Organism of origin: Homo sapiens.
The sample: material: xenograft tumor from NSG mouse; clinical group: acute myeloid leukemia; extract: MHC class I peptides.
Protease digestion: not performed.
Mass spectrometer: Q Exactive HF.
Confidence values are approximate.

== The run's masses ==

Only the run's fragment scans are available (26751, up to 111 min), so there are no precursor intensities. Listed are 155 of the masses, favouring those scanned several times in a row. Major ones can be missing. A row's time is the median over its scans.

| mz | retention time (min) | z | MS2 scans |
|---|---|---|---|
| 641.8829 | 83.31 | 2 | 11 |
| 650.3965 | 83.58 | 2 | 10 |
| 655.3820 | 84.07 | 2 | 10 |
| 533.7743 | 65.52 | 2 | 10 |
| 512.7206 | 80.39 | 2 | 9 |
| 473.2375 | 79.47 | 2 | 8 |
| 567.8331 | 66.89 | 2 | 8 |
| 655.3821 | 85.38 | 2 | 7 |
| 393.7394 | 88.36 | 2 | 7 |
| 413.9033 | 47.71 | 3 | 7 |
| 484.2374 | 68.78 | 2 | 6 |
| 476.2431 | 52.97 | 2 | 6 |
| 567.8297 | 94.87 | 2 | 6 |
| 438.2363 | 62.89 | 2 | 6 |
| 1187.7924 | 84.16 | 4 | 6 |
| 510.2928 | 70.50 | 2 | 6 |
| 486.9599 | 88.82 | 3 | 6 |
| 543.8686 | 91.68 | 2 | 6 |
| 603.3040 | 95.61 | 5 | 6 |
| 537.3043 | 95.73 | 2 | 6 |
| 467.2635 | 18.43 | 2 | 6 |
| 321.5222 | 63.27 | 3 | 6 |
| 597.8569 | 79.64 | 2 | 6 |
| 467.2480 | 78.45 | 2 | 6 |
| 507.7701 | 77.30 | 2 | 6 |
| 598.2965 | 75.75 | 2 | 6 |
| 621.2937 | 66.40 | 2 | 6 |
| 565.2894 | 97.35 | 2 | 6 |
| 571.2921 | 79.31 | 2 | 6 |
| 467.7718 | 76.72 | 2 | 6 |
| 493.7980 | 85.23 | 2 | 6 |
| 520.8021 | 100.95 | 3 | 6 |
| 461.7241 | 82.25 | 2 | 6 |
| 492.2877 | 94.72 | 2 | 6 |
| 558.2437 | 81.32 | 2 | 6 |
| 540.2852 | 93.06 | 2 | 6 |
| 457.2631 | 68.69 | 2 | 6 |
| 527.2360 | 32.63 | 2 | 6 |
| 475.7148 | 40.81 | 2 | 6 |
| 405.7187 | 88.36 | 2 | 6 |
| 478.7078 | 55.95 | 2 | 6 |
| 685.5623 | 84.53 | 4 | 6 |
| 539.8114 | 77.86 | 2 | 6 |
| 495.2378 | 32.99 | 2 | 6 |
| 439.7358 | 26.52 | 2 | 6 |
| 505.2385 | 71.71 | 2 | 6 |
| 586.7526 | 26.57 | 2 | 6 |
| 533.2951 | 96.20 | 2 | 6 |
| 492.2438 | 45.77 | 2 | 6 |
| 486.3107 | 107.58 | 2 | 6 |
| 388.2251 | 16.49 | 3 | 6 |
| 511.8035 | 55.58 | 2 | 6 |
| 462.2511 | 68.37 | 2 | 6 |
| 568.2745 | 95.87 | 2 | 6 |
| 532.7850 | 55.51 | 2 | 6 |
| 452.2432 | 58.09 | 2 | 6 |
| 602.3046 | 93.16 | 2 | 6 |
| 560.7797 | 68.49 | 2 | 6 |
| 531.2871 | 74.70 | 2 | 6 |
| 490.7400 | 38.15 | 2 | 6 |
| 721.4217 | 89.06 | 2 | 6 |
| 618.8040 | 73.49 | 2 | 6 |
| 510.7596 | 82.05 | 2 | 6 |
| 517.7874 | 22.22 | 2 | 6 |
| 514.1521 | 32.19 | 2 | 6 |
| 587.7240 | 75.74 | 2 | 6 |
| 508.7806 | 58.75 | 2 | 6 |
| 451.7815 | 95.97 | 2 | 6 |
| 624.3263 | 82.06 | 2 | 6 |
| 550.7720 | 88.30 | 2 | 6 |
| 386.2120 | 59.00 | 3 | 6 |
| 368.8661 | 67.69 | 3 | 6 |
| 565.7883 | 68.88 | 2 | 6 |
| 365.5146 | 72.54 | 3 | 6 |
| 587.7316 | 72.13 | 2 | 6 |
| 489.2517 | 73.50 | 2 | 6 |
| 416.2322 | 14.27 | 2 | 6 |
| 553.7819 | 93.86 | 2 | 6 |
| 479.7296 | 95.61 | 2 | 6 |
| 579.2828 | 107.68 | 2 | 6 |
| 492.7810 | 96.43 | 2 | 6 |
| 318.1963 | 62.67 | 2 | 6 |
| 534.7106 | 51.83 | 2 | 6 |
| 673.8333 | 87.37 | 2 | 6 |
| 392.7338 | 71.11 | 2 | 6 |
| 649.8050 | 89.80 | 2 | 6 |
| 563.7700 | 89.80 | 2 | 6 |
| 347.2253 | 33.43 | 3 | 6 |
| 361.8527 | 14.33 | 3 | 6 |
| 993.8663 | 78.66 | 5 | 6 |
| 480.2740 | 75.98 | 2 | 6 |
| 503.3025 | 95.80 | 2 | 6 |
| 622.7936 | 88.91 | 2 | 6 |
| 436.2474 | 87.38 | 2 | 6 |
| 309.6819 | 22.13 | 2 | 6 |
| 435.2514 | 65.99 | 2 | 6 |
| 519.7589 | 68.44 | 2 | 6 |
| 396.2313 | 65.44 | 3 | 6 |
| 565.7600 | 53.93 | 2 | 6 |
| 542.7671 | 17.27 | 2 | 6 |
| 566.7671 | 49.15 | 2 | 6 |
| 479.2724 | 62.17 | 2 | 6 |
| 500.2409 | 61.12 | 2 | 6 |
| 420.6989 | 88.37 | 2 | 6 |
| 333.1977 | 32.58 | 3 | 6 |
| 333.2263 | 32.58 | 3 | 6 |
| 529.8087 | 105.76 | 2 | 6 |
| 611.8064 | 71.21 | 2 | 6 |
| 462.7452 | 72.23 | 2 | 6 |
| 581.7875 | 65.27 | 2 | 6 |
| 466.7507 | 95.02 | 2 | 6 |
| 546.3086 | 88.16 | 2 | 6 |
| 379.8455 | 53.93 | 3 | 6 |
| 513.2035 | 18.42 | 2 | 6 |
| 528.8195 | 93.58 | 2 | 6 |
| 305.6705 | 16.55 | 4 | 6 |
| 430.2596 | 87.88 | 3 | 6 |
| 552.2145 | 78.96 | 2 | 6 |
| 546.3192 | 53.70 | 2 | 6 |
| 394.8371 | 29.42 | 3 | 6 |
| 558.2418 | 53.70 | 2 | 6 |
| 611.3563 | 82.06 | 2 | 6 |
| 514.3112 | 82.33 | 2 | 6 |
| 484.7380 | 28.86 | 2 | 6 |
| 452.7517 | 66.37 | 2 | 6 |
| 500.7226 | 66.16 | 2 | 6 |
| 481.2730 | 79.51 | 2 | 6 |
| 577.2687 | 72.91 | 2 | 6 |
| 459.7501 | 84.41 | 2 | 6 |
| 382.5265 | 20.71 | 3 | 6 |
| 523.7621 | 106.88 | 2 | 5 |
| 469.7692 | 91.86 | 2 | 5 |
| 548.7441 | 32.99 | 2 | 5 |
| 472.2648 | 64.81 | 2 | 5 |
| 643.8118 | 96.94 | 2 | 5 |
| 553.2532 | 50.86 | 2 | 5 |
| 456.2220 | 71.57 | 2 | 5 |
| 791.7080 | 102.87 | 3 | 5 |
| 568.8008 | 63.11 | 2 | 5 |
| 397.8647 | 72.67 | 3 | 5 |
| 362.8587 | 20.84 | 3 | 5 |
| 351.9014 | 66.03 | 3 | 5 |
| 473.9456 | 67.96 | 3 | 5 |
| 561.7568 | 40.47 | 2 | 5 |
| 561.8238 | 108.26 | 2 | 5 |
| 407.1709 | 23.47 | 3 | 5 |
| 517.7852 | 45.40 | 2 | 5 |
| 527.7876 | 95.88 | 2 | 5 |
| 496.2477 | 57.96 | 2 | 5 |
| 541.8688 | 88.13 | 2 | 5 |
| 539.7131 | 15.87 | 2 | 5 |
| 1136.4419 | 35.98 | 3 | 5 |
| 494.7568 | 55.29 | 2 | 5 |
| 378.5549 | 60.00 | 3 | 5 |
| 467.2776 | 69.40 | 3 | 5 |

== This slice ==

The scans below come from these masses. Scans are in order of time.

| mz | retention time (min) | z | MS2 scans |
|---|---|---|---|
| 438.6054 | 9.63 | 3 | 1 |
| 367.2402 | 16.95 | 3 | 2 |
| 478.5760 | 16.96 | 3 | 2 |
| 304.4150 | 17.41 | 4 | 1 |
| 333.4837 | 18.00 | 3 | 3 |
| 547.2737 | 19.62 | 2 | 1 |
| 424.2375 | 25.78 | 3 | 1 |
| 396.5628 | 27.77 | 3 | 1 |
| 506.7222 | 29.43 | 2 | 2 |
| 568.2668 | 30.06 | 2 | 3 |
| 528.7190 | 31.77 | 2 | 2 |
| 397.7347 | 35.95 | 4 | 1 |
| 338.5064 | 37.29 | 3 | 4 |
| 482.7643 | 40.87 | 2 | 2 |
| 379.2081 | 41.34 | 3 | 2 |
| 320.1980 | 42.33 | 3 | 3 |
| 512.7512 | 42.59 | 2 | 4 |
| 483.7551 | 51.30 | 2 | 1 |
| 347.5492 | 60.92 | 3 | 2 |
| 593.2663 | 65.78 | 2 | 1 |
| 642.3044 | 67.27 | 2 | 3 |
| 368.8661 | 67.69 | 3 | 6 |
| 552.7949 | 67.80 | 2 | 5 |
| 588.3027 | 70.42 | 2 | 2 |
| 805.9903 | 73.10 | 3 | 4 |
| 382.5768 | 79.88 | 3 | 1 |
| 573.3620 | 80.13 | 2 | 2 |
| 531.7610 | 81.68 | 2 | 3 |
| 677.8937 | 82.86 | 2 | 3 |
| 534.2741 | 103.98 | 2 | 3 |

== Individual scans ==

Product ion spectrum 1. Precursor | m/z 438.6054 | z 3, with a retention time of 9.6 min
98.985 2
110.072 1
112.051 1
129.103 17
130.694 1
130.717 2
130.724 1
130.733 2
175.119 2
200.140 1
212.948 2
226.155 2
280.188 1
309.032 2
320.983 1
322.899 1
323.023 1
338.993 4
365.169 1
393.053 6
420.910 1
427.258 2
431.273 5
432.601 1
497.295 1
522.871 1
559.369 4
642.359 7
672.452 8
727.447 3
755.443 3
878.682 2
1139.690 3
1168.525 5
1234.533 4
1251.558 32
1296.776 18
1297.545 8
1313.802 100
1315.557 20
Leading candidate: KRVEEIKQKR
Confidence in the match: 0.90
Labelled peaks: y1 (175.119), y4++ (280.188), y3 (431.273), prec-H2O+++ (432.601), b8-H2O++ (497.295), y4 (559.369), b5 (642.359), y5 (672.452), a6 (727.447), b6 (755.443), b9 (1139.690), prec (1313.802)

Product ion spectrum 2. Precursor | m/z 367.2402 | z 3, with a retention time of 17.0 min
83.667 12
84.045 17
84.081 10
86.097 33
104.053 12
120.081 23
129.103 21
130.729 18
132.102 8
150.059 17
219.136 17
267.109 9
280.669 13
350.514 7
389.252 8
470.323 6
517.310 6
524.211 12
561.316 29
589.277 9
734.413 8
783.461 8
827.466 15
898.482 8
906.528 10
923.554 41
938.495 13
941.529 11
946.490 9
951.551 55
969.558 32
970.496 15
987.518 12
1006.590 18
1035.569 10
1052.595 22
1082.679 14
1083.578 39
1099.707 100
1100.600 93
Leading candidate: GRKKIQITR
Confidence in the match: 0.90
Labelled peaks: imm. Q-NH3 (84.045), imm. K-NH3 (84.081), imm. L/I (86.097), y3 (389.252), b4 (470.323), y4 (517.310), prec (1099.707)
Probable co-eluting peptide: IRNKDRPAM, 3+, precursor 367.54. Ions: y1 (150.059), y5 (589.277), b6 (783.461), b8 (951.551), y8 (987.518)

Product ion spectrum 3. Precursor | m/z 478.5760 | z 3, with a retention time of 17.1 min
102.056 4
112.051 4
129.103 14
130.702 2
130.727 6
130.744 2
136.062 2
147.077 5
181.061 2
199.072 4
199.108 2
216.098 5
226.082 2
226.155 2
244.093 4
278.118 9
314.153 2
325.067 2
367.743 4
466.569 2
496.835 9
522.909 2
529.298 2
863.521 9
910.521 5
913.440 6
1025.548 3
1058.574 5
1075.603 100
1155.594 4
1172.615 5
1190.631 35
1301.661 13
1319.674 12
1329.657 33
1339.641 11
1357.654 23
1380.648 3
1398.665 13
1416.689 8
Leading candidate: NEDPDEKRRKF
Confidence in the match: 0.99
Labelled peaks: imm. E (102.056), a2 (216.098), b2-H2O (226.082), b2 (244.093), y5++ (367.743), y8-H2O++ (529.298), y6 (863.521), y8-NH3 (1058.574), y8 (1075.603), y9-H2O (1172.615), y9 (1190.631), y10-H2O (1301.661), y10 (1319.674)

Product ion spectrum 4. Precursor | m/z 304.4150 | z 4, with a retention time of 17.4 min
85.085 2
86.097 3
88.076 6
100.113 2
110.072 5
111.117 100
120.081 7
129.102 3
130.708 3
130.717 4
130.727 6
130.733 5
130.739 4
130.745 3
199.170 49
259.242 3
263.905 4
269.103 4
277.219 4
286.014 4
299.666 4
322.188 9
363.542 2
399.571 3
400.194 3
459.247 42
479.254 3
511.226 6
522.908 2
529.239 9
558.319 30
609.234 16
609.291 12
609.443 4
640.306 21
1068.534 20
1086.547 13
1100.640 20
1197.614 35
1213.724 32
Leading candidate: KEQRDVHRF
Confidence in the match: 0.99
Labelled peaks: imm. H (110.072), imm. F (120.081), y2 (322.188), int. QRD (400.194), y3 (459.247), y7++ (479.254), int. EQRD (529.239), y4 (558.319), b5-NH3 (640.306), y8-H2O (1068.534), y8 (1086.547)

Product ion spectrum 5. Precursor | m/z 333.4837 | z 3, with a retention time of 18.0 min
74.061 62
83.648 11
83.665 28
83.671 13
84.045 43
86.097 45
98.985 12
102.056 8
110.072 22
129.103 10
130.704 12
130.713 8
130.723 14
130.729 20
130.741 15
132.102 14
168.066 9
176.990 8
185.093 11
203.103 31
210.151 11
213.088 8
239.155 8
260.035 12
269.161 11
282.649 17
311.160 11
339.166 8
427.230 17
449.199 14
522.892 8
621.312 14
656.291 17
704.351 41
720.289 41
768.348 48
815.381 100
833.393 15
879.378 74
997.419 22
Leading candidate: TEM(ox)GHGTHL
Confidence in the match: 0.99
Labelled peaks: a1 (74.061), imm. E-H2O (84.045), imm. L/I (86.097), imm. E (102.056), imm. H (110.072), y1 (132.102), a2 (203.103), b2-H2O (213.088), y2 (269.161), y5++ (282.649), y6++ (311.160), y4 (427.230), y8++ (449.199), y6 (621.312), y7-CH4SO (704.351), y7 (768.348), y8-CH4SO (833.393), y8-H2O (879.378)

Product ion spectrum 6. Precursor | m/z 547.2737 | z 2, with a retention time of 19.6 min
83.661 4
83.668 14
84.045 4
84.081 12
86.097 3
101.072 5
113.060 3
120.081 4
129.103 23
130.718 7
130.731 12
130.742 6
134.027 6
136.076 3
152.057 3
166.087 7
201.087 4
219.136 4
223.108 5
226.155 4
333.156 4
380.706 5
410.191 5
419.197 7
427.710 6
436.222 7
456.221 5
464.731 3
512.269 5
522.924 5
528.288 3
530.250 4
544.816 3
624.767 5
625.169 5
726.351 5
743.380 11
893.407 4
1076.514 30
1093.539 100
Leading candidate: REKNTNQGF
Confidence in the match: 0.99
Labelled peaks: imm. E-H2O (84.045), imm. K-NH3 (84.081), imm. Q (101.072), imm. F (120.081), y1 (166.087), y2 (223.108), y3-H2O (333.156), b7-NH3++ (427.710), b7++ (436.222), b8-NH3++ (456.221), b8++ (464.731), b4 (528.288), b6-NH3 (726.351), b6 (743.380), prec (1093.539)

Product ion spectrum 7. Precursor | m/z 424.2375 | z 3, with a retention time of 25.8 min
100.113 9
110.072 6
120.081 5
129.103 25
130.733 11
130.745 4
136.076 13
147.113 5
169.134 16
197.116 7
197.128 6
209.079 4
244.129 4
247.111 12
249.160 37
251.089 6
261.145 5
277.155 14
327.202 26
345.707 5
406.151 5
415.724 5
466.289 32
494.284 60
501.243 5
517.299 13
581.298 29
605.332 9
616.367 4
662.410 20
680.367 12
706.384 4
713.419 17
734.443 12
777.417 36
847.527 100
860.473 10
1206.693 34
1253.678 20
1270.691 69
Leading candidate: SRIHPVSTM(ox)VK
Confidence in the match: 0.99
Labelled peaks: imm. H (110.072), y1-H2O (129.103), y1 (147.113), b6++ (345.707), a4 (466.289), b4 (494.284), y5-CH4SO (517.299), y5 (581.298), y6-CH4SO (616.367), y6 (680.367), y7-CH4SO (713.419), y7 (777.417), b8-H2O (860.473), prec (1270.691)

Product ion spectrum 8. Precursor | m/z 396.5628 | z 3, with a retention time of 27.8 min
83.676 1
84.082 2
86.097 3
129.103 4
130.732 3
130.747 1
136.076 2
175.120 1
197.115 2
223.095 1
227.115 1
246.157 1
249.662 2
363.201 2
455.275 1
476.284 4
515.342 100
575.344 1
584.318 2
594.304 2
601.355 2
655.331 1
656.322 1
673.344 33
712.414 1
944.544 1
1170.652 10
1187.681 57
Leading candidate: SRWKDIRAR
Confidence in the match: 0.99
Labelled peaks: imm. K-NH3 (84.082), imm. L/I (86.097), y1 (175.120), b2-NH3 (227.115), y2 (246.157), y4-NH3++ (249.662), y4 (515.342), b5-H2O (655.331), b5-NH3 (656.322), b5 (673.344), y7 (944.544), prec (1187.681)
Probable co-eluting peptide: GRLQEKLTSR, 3+, precursor 396.57. Ions: y3 (363.201), b4 (455.275), y4 (476.284), b5 (584.318), b6 (712.414)

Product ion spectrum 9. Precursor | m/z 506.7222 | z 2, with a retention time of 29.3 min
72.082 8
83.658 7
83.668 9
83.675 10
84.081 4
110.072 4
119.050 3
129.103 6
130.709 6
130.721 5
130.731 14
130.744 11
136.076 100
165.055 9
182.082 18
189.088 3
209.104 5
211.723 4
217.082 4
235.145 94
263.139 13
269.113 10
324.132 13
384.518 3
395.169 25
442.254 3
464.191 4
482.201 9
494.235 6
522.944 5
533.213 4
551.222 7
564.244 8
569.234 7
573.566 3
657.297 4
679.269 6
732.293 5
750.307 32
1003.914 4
Leading candidate: YVADHASSY
Confidence in the match: 0.99
Labelled peaks: imm. V (72.082), imm. H (110.072), imm. Y (136.076), y1 (182.082), int. HA (209.104), a2 (235.145), b2 (263.139), y2 (269.113), int. ADH (324.132), int. ADHA (395.169), y5 (564.244), b6 (657.297), y6 (679.269), y7-H2O (732.293), y7 (750.307)

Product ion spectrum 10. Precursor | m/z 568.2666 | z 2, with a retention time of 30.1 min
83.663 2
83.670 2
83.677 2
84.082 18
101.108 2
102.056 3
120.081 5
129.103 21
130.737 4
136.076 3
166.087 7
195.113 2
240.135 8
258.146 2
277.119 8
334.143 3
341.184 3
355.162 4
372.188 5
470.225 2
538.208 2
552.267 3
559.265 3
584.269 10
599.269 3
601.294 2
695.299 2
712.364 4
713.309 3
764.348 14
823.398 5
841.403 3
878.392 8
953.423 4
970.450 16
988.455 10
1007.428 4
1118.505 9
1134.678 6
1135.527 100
Leading candidate: KENPDKEEF
Confidence in the match: 0.99
Labelled peaks: imm. K-NH3 (84.082), a1 (101.108), imm. E (102.056), imm. F (120.081), y1 (166.087), b2-H2O (240.135), b2 (258.146), y2-H2O (277.119), int. PDK (341.184), b3-NH3 (355.162), b3 (372.188), int. PDKE (470.225), y4 (552.267), prec-H2O++ (559.265), b5 (584.269), int. PDKEE (599.269), b6 (712.364), y6 (764.348), b7-H2O (823.398), b7 (841.403), y7 (878.392), b8-NH3 (953.423), b8 (970.450), y8 (1007.428), prec (1135.527)

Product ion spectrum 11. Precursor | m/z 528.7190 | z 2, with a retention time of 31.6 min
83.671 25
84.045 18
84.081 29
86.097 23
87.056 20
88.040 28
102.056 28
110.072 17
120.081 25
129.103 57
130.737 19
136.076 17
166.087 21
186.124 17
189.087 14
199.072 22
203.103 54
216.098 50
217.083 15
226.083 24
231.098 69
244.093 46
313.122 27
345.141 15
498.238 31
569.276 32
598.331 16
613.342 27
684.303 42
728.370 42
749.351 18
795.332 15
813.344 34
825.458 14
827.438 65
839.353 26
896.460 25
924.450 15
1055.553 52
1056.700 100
Leading candidate: NEEDAGKM(ox)F
Confidence in the match: 0.99
Labelled peaks: imm. E-H2O (84.045), imm. K-NH3 (84.081), a1 (87.056), imm. D (88.040), imm. E (102.056), imm. F (120.081), y1 (166.087), a2 (216.098), b2-H2O (226.083), b2 (244.093), y2 (313.122), a3 (345.141), y4 (498.238), y5 (569.276), y6 (684.303), y7-CH4SO (749.351), y7-H2O (795.332), y7 (813.344)

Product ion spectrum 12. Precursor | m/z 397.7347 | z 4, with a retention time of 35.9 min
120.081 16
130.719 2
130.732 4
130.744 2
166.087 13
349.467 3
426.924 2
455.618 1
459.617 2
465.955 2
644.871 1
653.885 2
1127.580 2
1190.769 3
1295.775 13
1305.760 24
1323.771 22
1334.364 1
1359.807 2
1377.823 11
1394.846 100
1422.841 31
Leading candidate: not identified

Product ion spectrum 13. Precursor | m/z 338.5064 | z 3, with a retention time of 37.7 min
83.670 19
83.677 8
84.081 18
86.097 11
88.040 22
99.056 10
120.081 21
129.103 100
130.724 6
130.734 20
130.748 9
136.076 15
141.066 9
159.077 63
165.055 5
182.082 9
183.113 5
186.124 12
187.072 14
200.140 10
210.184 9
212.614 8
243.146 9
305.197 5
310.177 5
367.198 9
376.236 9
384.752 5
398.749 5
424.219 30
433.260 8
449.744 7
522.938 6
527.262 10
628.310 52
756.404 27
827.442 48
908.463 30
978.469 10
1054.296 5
Leading candidate: DAAKGFGGKY
Confidence in the match: 0.99
Labelled peaks: imm. K-NH3 (84.081), a1 (88.040), imm. F (120.081), imm. Y (136.076), a2 (159.077), y1 (182.082), int. KG (186.124), b2 (187.072), int. AK (200.140), y4++ (212.614), int. GGK (243.146), y2 (310.177), y3 (367.198), y4 (424.219), y9++ (449.744), y6 (628.310), y7 (756.404), y8 (827.442)

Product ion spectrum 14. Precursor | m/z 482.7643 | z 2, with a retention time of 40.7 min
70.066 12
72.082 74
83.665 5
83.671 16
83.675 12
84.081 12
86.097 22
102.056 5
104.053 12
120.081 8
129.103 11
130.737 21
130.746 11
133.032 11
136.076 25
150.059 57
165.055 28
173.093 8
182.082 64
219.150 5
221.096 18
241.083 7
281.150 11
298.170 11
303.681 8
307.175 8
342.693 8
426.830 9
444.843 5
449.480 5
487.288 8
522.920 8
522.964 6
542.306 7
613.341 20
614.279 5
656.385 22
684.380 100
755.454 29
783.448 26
Leading candidate: GRVGATAAVY
Confidence in the match: 0.85
Labelled peaks: imm. V (72.082), imm. Y (136.076), int. AT (173.093), y1 (182.082), y2 (281.150), b7-H2O++ (298.170), b7++ (307.175), b8++ (342.693), b6 (542.306), b7 (613.341), a8 (656.385), b8 (684.380), a9 (755.454), b9 (783.448)

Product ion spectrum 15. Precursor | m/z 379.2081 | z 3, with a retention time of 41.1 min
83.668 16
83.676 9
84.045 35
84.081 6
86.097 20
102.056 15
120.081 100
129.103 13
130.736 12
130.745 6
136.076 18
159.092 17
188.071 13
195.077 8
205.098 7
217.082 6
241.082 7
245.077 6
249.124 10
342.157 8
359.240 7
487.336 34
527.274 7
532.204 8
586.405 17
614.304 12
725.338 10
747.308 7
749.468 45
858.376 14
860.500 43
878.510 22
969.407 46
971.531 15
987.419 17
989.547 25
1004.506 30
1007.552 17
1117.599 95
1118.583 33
Leading candidate: QEEYVKRAL
Confidence in the match: 0.99
Labelled peaks: imm. E-H2O (84.045), imm. K-NH3 (84.081), imm. L/I (86.097), imm. E (102.056), imm. Y (136.076), b2-NH3 (241.082), y3 (359.240), y4 (487.336), b4-H2O (532.204), y5 (586.405), y6 (749.468), y7-H2O (860.500), y7 (878.510), y8-H2O (989.547), b8 (1004.506), y8 (1007.552)

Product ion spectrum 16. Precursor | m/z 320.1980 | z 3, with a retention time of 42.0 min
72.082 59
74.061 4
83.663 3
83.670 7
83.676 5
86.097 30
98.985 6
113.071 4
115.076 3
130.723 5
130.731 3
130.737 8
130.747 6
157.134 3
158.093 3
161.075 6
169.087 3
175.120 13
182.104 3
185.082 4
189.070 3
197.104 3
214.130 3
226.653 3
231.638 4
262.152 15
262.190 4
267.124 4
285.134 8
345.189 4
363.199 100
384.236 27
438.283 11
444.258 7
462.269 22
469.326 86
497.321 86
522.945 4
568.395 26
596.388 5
Leading candidate: GRLGLVTSR
Confidence in the match: 0.99
Labelled peaks: imm. V (72.082), imm. T (74.061), imm. L/I (86.097), y1-NH3 (158.093), y1 (175.120), y3++ (182.104), b2-NH3 (197.104), b2 (214.130), y4++ (231.638), y2 (262.152), y3-H2O (345.189), y3 (363.199), b4 (384.236), y4-H2O (444.258), y4 (462.269), a5 (469.326), b5 (497.321), a6 (568.395), b6 (596.388)

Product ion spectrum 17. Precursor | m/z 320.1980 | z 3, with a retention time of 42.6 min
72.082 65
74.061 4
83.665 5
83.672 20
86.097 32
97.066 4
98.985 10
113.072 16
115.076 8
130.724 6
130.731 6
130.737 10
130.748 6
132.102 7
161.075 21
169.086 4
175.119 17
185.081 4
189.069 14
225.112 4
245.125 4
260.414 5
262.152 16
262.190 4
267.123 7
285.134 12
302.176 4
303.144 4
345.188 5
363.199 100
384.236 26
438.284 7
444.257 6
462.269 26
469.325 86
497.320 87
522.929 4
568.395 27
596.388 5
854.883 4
Same precursor as scan 16. The peaks in common include scan 16's b4, b5, b6, y1, y2, y3 and y4.
Leading candidate: GRLGLVTSR
Confidence in the match: 0.90
Close rivals: NIRLVTSR (prob. 0.05)
Labelled peaks, taking the likeliest candidate: imm. V (72.082), imm. T (74.061), imm. L/I (86.097), y1 (175.119), y2-NH3 (245.125), y2 (262.152), y3-H2O (345.188), y3 (363.199), b4 (384.236), y4-H2O (444.257), y4 (462.269), a5 (469.325), b5 (497.320), a6 (568.395), b6 (596.388)

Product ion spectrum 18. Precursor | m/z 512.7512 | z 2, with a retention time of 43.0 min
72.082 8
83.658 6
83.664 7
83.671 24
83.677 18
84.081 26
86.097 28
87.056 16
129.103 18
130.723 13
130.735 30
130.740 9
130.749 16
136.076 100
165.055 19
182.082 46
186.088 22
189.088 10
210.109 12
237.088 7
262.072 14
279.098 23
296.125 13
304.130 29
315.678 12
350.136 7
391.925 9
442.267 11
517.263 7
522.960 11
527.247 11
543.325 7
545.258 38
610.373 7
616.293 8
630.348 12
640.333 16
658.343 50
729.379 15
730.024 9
Leading candidate: STEVQALNY
Confidence in the match: 0.95
Labelled peaks: imm. V (72.082), imm. L/I (86.097), imm. N (87.056), imm. Y (136.076), y1 (182.082), b2 (189.088), y2-NH3 (279.098), y2 (296.125), a5 (517.263), b5-H2O (527.247), b5 (545.258), b6 (616.293), b7 (729.379)

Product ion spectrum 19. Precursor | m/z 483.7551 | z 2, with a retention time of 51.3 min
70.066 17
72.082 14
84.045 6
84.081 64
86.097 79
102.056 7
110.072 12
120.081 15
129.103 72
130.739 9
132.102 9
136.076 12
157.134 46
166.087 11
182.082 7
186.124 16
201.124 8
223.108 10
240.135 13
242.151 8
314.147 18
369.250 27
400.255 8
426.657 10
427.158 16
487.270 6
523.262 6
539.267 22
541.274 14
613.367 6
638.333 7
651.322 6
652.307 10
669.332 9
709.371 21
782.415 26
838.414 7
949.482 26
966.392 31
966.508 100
Leading candidate: KEAVGKMGF
Confidence in the match: 0.90
Labelled peaks: imm. V (72.082), imm. E-H2O (84.045), imm. K-NH3 (84.081), imm. E (102.056), imm. F (120.081), y1 (166.087), y2 (223.108), b2-H2O (240.135), y5 (539.267), b6 (613.367), y6 (638.333), y7 (709.371), y8 (838.414), prec (966.508)

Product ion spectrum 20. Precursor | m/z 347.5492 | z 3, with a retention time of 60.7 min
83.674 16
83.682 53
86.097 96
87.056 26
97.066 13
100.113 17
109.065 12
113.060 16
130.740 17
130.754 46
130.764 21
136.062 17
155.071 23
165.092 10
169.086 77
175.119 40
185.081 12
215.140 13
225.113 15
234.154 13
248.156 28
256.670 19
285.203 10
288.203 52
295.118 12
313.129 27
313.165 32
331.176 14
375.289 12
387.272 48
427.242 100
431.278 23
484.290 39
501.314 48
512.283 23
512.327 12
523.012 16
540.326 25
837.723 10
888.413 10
Leading candidate: GRVNLNVLR
Confidence in the match: 0.99
Labelled peaks: imm. L/I (86.097), imm. N (87.056), y1 (175.119), a3 (285.203), y2 (288.203), y3 (387.272), b4 (427.242), y4-NH3 (484.290), y4 (501.314), b5 (540.326)

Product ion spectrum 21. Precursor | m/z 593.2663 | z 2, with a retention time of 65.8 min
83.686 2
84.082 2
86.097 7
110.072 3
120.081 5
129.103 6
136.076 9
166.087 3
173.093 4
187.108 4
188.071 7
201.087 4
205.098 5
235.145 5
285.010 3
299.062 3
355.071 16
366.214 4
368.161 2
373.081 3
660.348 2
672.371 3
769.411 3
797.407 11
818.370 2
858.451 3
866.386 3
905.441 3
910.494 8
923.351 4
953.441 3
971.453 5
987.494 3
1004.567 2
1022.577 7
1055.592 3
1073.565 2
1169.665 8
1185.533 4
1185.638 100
Leading candidate: DEKKDAMYW
Confidence in the match: 0.35
Labelled peaks: imm. K-NH3 (84.082), imm. Y (136.076), y1 (205.098), y2 (368.161), b7 (818.370)

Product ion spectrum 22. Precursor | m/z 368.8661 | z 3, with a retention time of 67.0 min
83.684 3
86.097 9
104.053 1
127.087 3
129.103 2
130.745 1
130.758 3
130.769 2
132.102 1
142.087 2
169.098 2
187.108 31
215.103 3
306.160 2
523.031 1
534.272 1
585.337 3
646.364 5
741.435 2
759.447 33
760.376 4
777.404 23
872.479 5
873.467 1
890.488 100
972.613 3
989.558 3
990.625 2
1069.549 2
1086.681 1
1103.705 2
Leading candidate: DVISRIDRM
Confidence in the match: 0.99
Labelled peaks: imm. L/I (86.097), imm. M (104.053), a2 (187.108), b2 (215.103), y2 (306.160), y4 (534.272), y6-NH3 (760.376), y6 (777.404), y7-H2O (872.479), y7-NH3 (873.467), y7 (890.488), y8 (989.558)

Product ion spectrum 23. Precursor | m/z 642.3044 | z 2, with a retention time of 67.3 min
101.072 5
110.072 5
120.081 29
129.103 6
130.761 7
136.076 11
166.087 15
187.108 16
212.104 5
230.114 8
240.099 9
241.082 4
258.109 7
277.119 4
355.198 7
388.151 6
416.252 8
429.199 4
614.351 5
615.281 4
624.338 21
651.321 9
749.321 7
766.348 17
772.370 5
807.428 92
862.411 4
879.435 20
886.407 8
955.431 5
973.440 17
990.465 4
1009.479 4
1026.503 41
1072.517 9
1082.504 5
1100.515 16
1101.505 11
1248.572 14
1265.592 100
Leading candidate: QEFLDRNSQF
Confidence in the match: 0.99
Labelled peaks: a1 (101.072), imm. F (120.081), y1 (166.087), a2 (230.114), b2-H2O (240.099), b2-NH3 (241.082), b2 (258.109), y2-NH3 (277.119), b3-NH3 (388.151), b5-H2O (615.281), y5 (651.321), y6-NH3 (749.321), y6 (766.348), b6-NH3 (772.370), y7-NH3 (862.411), y7 (879.435), b7-NH3 (886.407), b8-NH3 (973.440), b8 (990.465), y8-NH3 (1009.479), y8 (1026.503), b9-H2O (1100.515), b9-NH3 (1101.505)

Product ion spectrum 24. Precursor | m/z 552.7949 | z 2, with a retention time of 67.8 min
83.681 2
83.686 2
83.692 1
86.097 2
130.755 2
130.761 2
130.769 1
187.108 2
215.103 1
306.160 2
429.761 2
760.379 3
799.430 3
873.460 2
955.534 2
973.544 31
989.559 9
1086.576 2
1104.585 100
The same neutral mass as scan 22, in a different charge state. Recurring here: that scan's b2, y2 and y8.
Leading candidate: DVISRIDRM
Confidence in the match: 0.99
Labelled peaks: imm. L/I (86.097), a2 (187.108), b2 (215.103), y2 (306.160), y6-NH3 (760.379), b7 (799.430), y7-NH3 (873.460), b8 (955.534), y8 (989.559), prec (1104.585)

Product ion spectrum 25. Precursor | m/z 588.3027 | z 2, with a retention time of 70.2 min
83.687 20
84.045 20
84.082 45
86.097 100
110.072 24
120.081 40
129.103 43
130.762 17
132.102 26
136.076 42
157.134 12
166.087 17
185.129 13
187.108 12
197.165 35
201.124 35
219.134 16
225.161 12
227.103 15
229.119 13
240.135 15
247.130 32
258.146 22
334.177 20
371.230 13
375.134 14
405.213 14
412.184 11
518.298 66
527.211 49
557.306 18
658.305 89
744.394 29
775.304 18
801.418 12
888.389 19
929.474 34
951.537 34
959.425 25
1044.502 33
Leading candidate: KEFLPEGQDI
Confidence in the match: 0.99
Labelled peaks: imm. E-H2O (84.045), imm. K-NH3 (84.082), imm. L/I (86.097), imm. F (120.081), y1 (132.102), int. PE (227.103), y2-H2O (229.119), b2-H2O (240.135), y2 (247.130), b2 (258.146), b3 (405.213), int. PEGQ (412.184), b4 (518.298), int. PEGQD (527.211), y6 (658.305), b6 (744.394), b7 (801.418), b8 (929.474), b9 (1044.502)

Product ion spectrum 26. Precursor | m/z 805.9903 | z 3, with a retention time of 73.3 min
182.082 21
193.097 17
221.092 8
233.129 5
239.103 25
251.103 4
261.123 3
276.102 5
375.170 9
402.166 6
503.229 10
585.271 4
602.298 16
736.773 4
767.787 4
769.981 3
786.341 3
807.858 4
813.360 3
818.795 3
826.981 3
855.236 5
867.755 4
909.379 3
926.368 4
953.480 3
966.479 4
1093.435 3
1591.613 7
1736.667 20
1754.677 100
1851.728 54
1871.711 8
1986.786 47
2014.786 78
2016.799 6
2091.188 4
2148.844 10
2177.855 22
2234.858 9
Leading candidate: YGYDYHDYRGGYEDPYYGY
Confidence in the match: 0.90
Labelled peaks: y1 (182.082), a2 (193.097), b2 (221.092), int. PY-CO (233.129), y2 (239.103), int. PY (261.123), y3 (402.166), b15++ (926.368), b14-H2O (1736.667), b14 (1754.677), b15 (1851.728), a16 (1986.786), b16 (2014.786), b17 (2177.855), b18 (2234.858)

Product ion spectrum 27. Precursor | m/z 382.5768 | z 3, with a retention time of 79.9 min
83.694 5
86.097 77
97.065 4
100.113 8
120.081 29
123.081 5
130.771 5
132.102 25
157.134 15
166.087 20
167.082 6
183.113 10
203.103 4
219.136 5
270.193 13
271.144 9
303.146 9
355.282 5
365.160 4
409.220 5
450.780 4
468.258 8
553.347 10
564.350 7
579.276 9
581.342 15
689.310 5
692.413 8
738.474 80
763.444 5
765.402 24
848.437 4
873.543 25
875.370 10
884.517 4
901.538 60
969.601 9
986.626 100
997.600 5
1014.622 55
Leading candidate: RLIAQRYLL
Confidence in the match: 0.99
Labelled peaks: imm. L/I (86.097), y1 (132.102), b2 (270.193), a3 (355.282), y4 (564.350), y5 (692.413), b6 (738.474), y6 (763.444), a7 (873.543), b7-NH3 (884.517), b7 (901.538), a8 (986.626), b8-NH3 (997.600), b8 (1014.622)

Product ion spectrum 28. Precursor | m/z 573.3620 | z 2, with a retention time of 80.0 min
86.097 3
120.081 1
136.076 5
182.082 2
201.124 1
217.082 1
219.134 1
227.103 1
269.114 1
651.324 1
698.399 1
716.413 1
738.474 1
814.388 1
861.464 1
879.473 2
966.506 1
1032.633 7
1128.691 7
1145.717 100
Leading candidate: no confident match

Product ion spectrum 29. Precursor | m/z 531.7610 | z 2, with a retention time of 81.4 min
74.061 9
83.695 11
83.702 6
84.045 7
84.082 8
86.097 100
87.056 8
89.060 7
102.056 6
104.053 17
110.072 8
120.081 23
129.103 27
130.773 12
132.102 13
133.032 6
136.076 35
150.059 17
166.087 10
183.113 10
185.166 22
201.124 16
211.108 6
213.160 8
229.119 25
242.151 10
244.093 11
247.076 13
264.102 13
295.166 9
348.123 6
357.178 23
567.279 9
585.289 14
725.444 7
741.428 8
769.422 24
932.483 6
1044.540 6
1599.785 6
Leading candidate: EVIQDLTNM
Confidence in the match: 0.99
Labelled peaks: imm. T (74.061), imm. E-H2O (84.045), imm. L/I (86.097), imm. N (87.056), a1 (102.056), imm. M (104.053), y1 (150.059), int. VI-CO (185.166), a2 (201.124), b2-H2O (211.108), int. VI (213.160), b2 (229.119), int. IQ (242.151), int. QD (244.093), y2-NH3 (247.076), y2 (264.102), y3-NH3 (348.123), int. IQD (357.178), b5-H2O (567.279), b5 (585.289)

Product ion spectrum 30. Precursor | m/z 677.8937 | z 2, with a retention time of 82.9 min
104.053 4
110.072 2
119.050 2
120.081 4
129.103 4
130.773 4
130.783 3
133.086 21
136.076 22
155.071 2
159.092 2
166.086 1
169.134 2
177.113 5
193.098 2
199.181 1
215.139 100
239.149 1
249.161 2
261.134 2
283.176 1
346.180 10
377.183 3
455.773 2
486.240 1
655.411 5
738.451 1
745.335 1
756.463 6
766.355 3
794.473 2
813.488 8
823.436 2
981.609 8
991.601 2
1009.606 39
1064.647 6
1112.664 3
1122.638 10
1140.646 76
Leading candidate: unknown

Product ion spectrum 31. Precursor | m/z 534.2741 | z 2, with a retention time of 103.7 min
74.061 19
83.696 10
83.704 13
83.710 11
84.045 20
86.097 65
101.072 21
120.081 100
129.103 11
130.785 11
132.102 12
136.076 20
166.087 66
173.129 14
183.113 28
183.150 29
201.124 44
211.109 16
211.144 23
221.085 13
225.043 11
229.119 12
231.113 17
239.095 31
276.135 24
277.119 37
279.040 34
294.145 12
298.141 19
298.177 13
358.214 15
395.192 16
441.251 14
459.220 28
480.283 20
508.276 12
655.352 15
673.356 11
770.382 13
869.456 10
Leading candidate: EVSPIFTQF
Confidence in the match: 0.99
Labelled peaks: imm. T (74.061), imm. E-H2O (84.045), imm. L/I (86.097), imm. Q (101.072), imm. F (120.081), y1 (166.087), int. PI-CO (183.150), a2 (201.124), b2-H2O (211.109), int. PI (211.144), b2 (229.119), y2-H2O (276.135), y2-NH3 (277.119), y2 (294.145), b3-H2O (298.141), int. SPI (298.177), int. PIF (358.214), y3 (395.192), b5-H2O (508.276), y5 (655.352), b6 (673.356)

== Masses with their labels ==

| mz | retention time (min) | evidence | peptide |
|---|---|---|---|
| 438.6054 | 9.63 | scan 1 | KRVEEIKQKR |
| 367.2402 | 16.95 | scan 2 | GRKKIQITR |
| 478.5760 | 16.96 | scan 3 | NEDPDEKRRKF |
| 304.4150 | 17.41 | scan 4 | KEQRDVHRF |
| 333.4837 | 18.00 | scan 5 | TEM(ox)GHGTHL |
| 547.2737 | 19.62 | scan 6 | REKNTNQGF |
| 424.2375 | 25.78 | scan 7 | SRIHPVSTM(ox)VK |
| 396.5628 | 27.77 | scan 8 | SRWKDIRAR |
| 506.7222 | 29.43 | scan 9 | YVADHASSY |
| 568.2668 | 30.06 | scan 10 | KENPDKEEF |
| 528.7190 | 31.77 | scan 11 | NEEDAGKM(ox)F |
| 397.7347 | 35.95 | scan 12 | unlabelled |
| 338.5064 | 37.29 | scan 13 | DAAKGFGGKY |
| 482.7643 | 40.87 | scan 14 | GRVGATAAVY |
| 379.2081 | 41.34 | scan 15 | QEEYVKRAL |
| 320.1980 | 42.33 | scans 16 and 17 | GRLGLVTSR |
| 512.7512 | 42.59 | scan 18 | STEVQALNY |
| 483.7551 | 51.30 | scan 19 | KEAVGKMGF |
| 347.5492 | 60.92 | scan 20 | GRVNLNVLR |
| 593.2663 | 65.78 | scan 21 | DEKKDAMYW (only a guess) |
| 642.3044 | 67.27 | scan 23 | QEFLDRNSQF |
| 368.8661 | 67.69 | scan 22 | DVISRIDRM |
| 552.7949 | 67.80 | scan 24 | DVISRIDRM |
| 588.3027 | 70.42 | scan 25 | KEFLPEGQDI |
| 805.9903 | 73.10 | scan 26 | YGYDYHDYRGGYEDPYYGY |
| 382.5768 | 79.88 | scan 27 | RLIAQRYLL |
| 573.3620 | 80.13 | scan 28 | unlabelled |
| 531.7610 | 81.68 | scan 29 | EVIQDLTNM |
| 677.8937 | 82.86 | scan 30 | unlabelled |
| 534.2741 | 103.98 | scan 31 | EVSPIFTQF |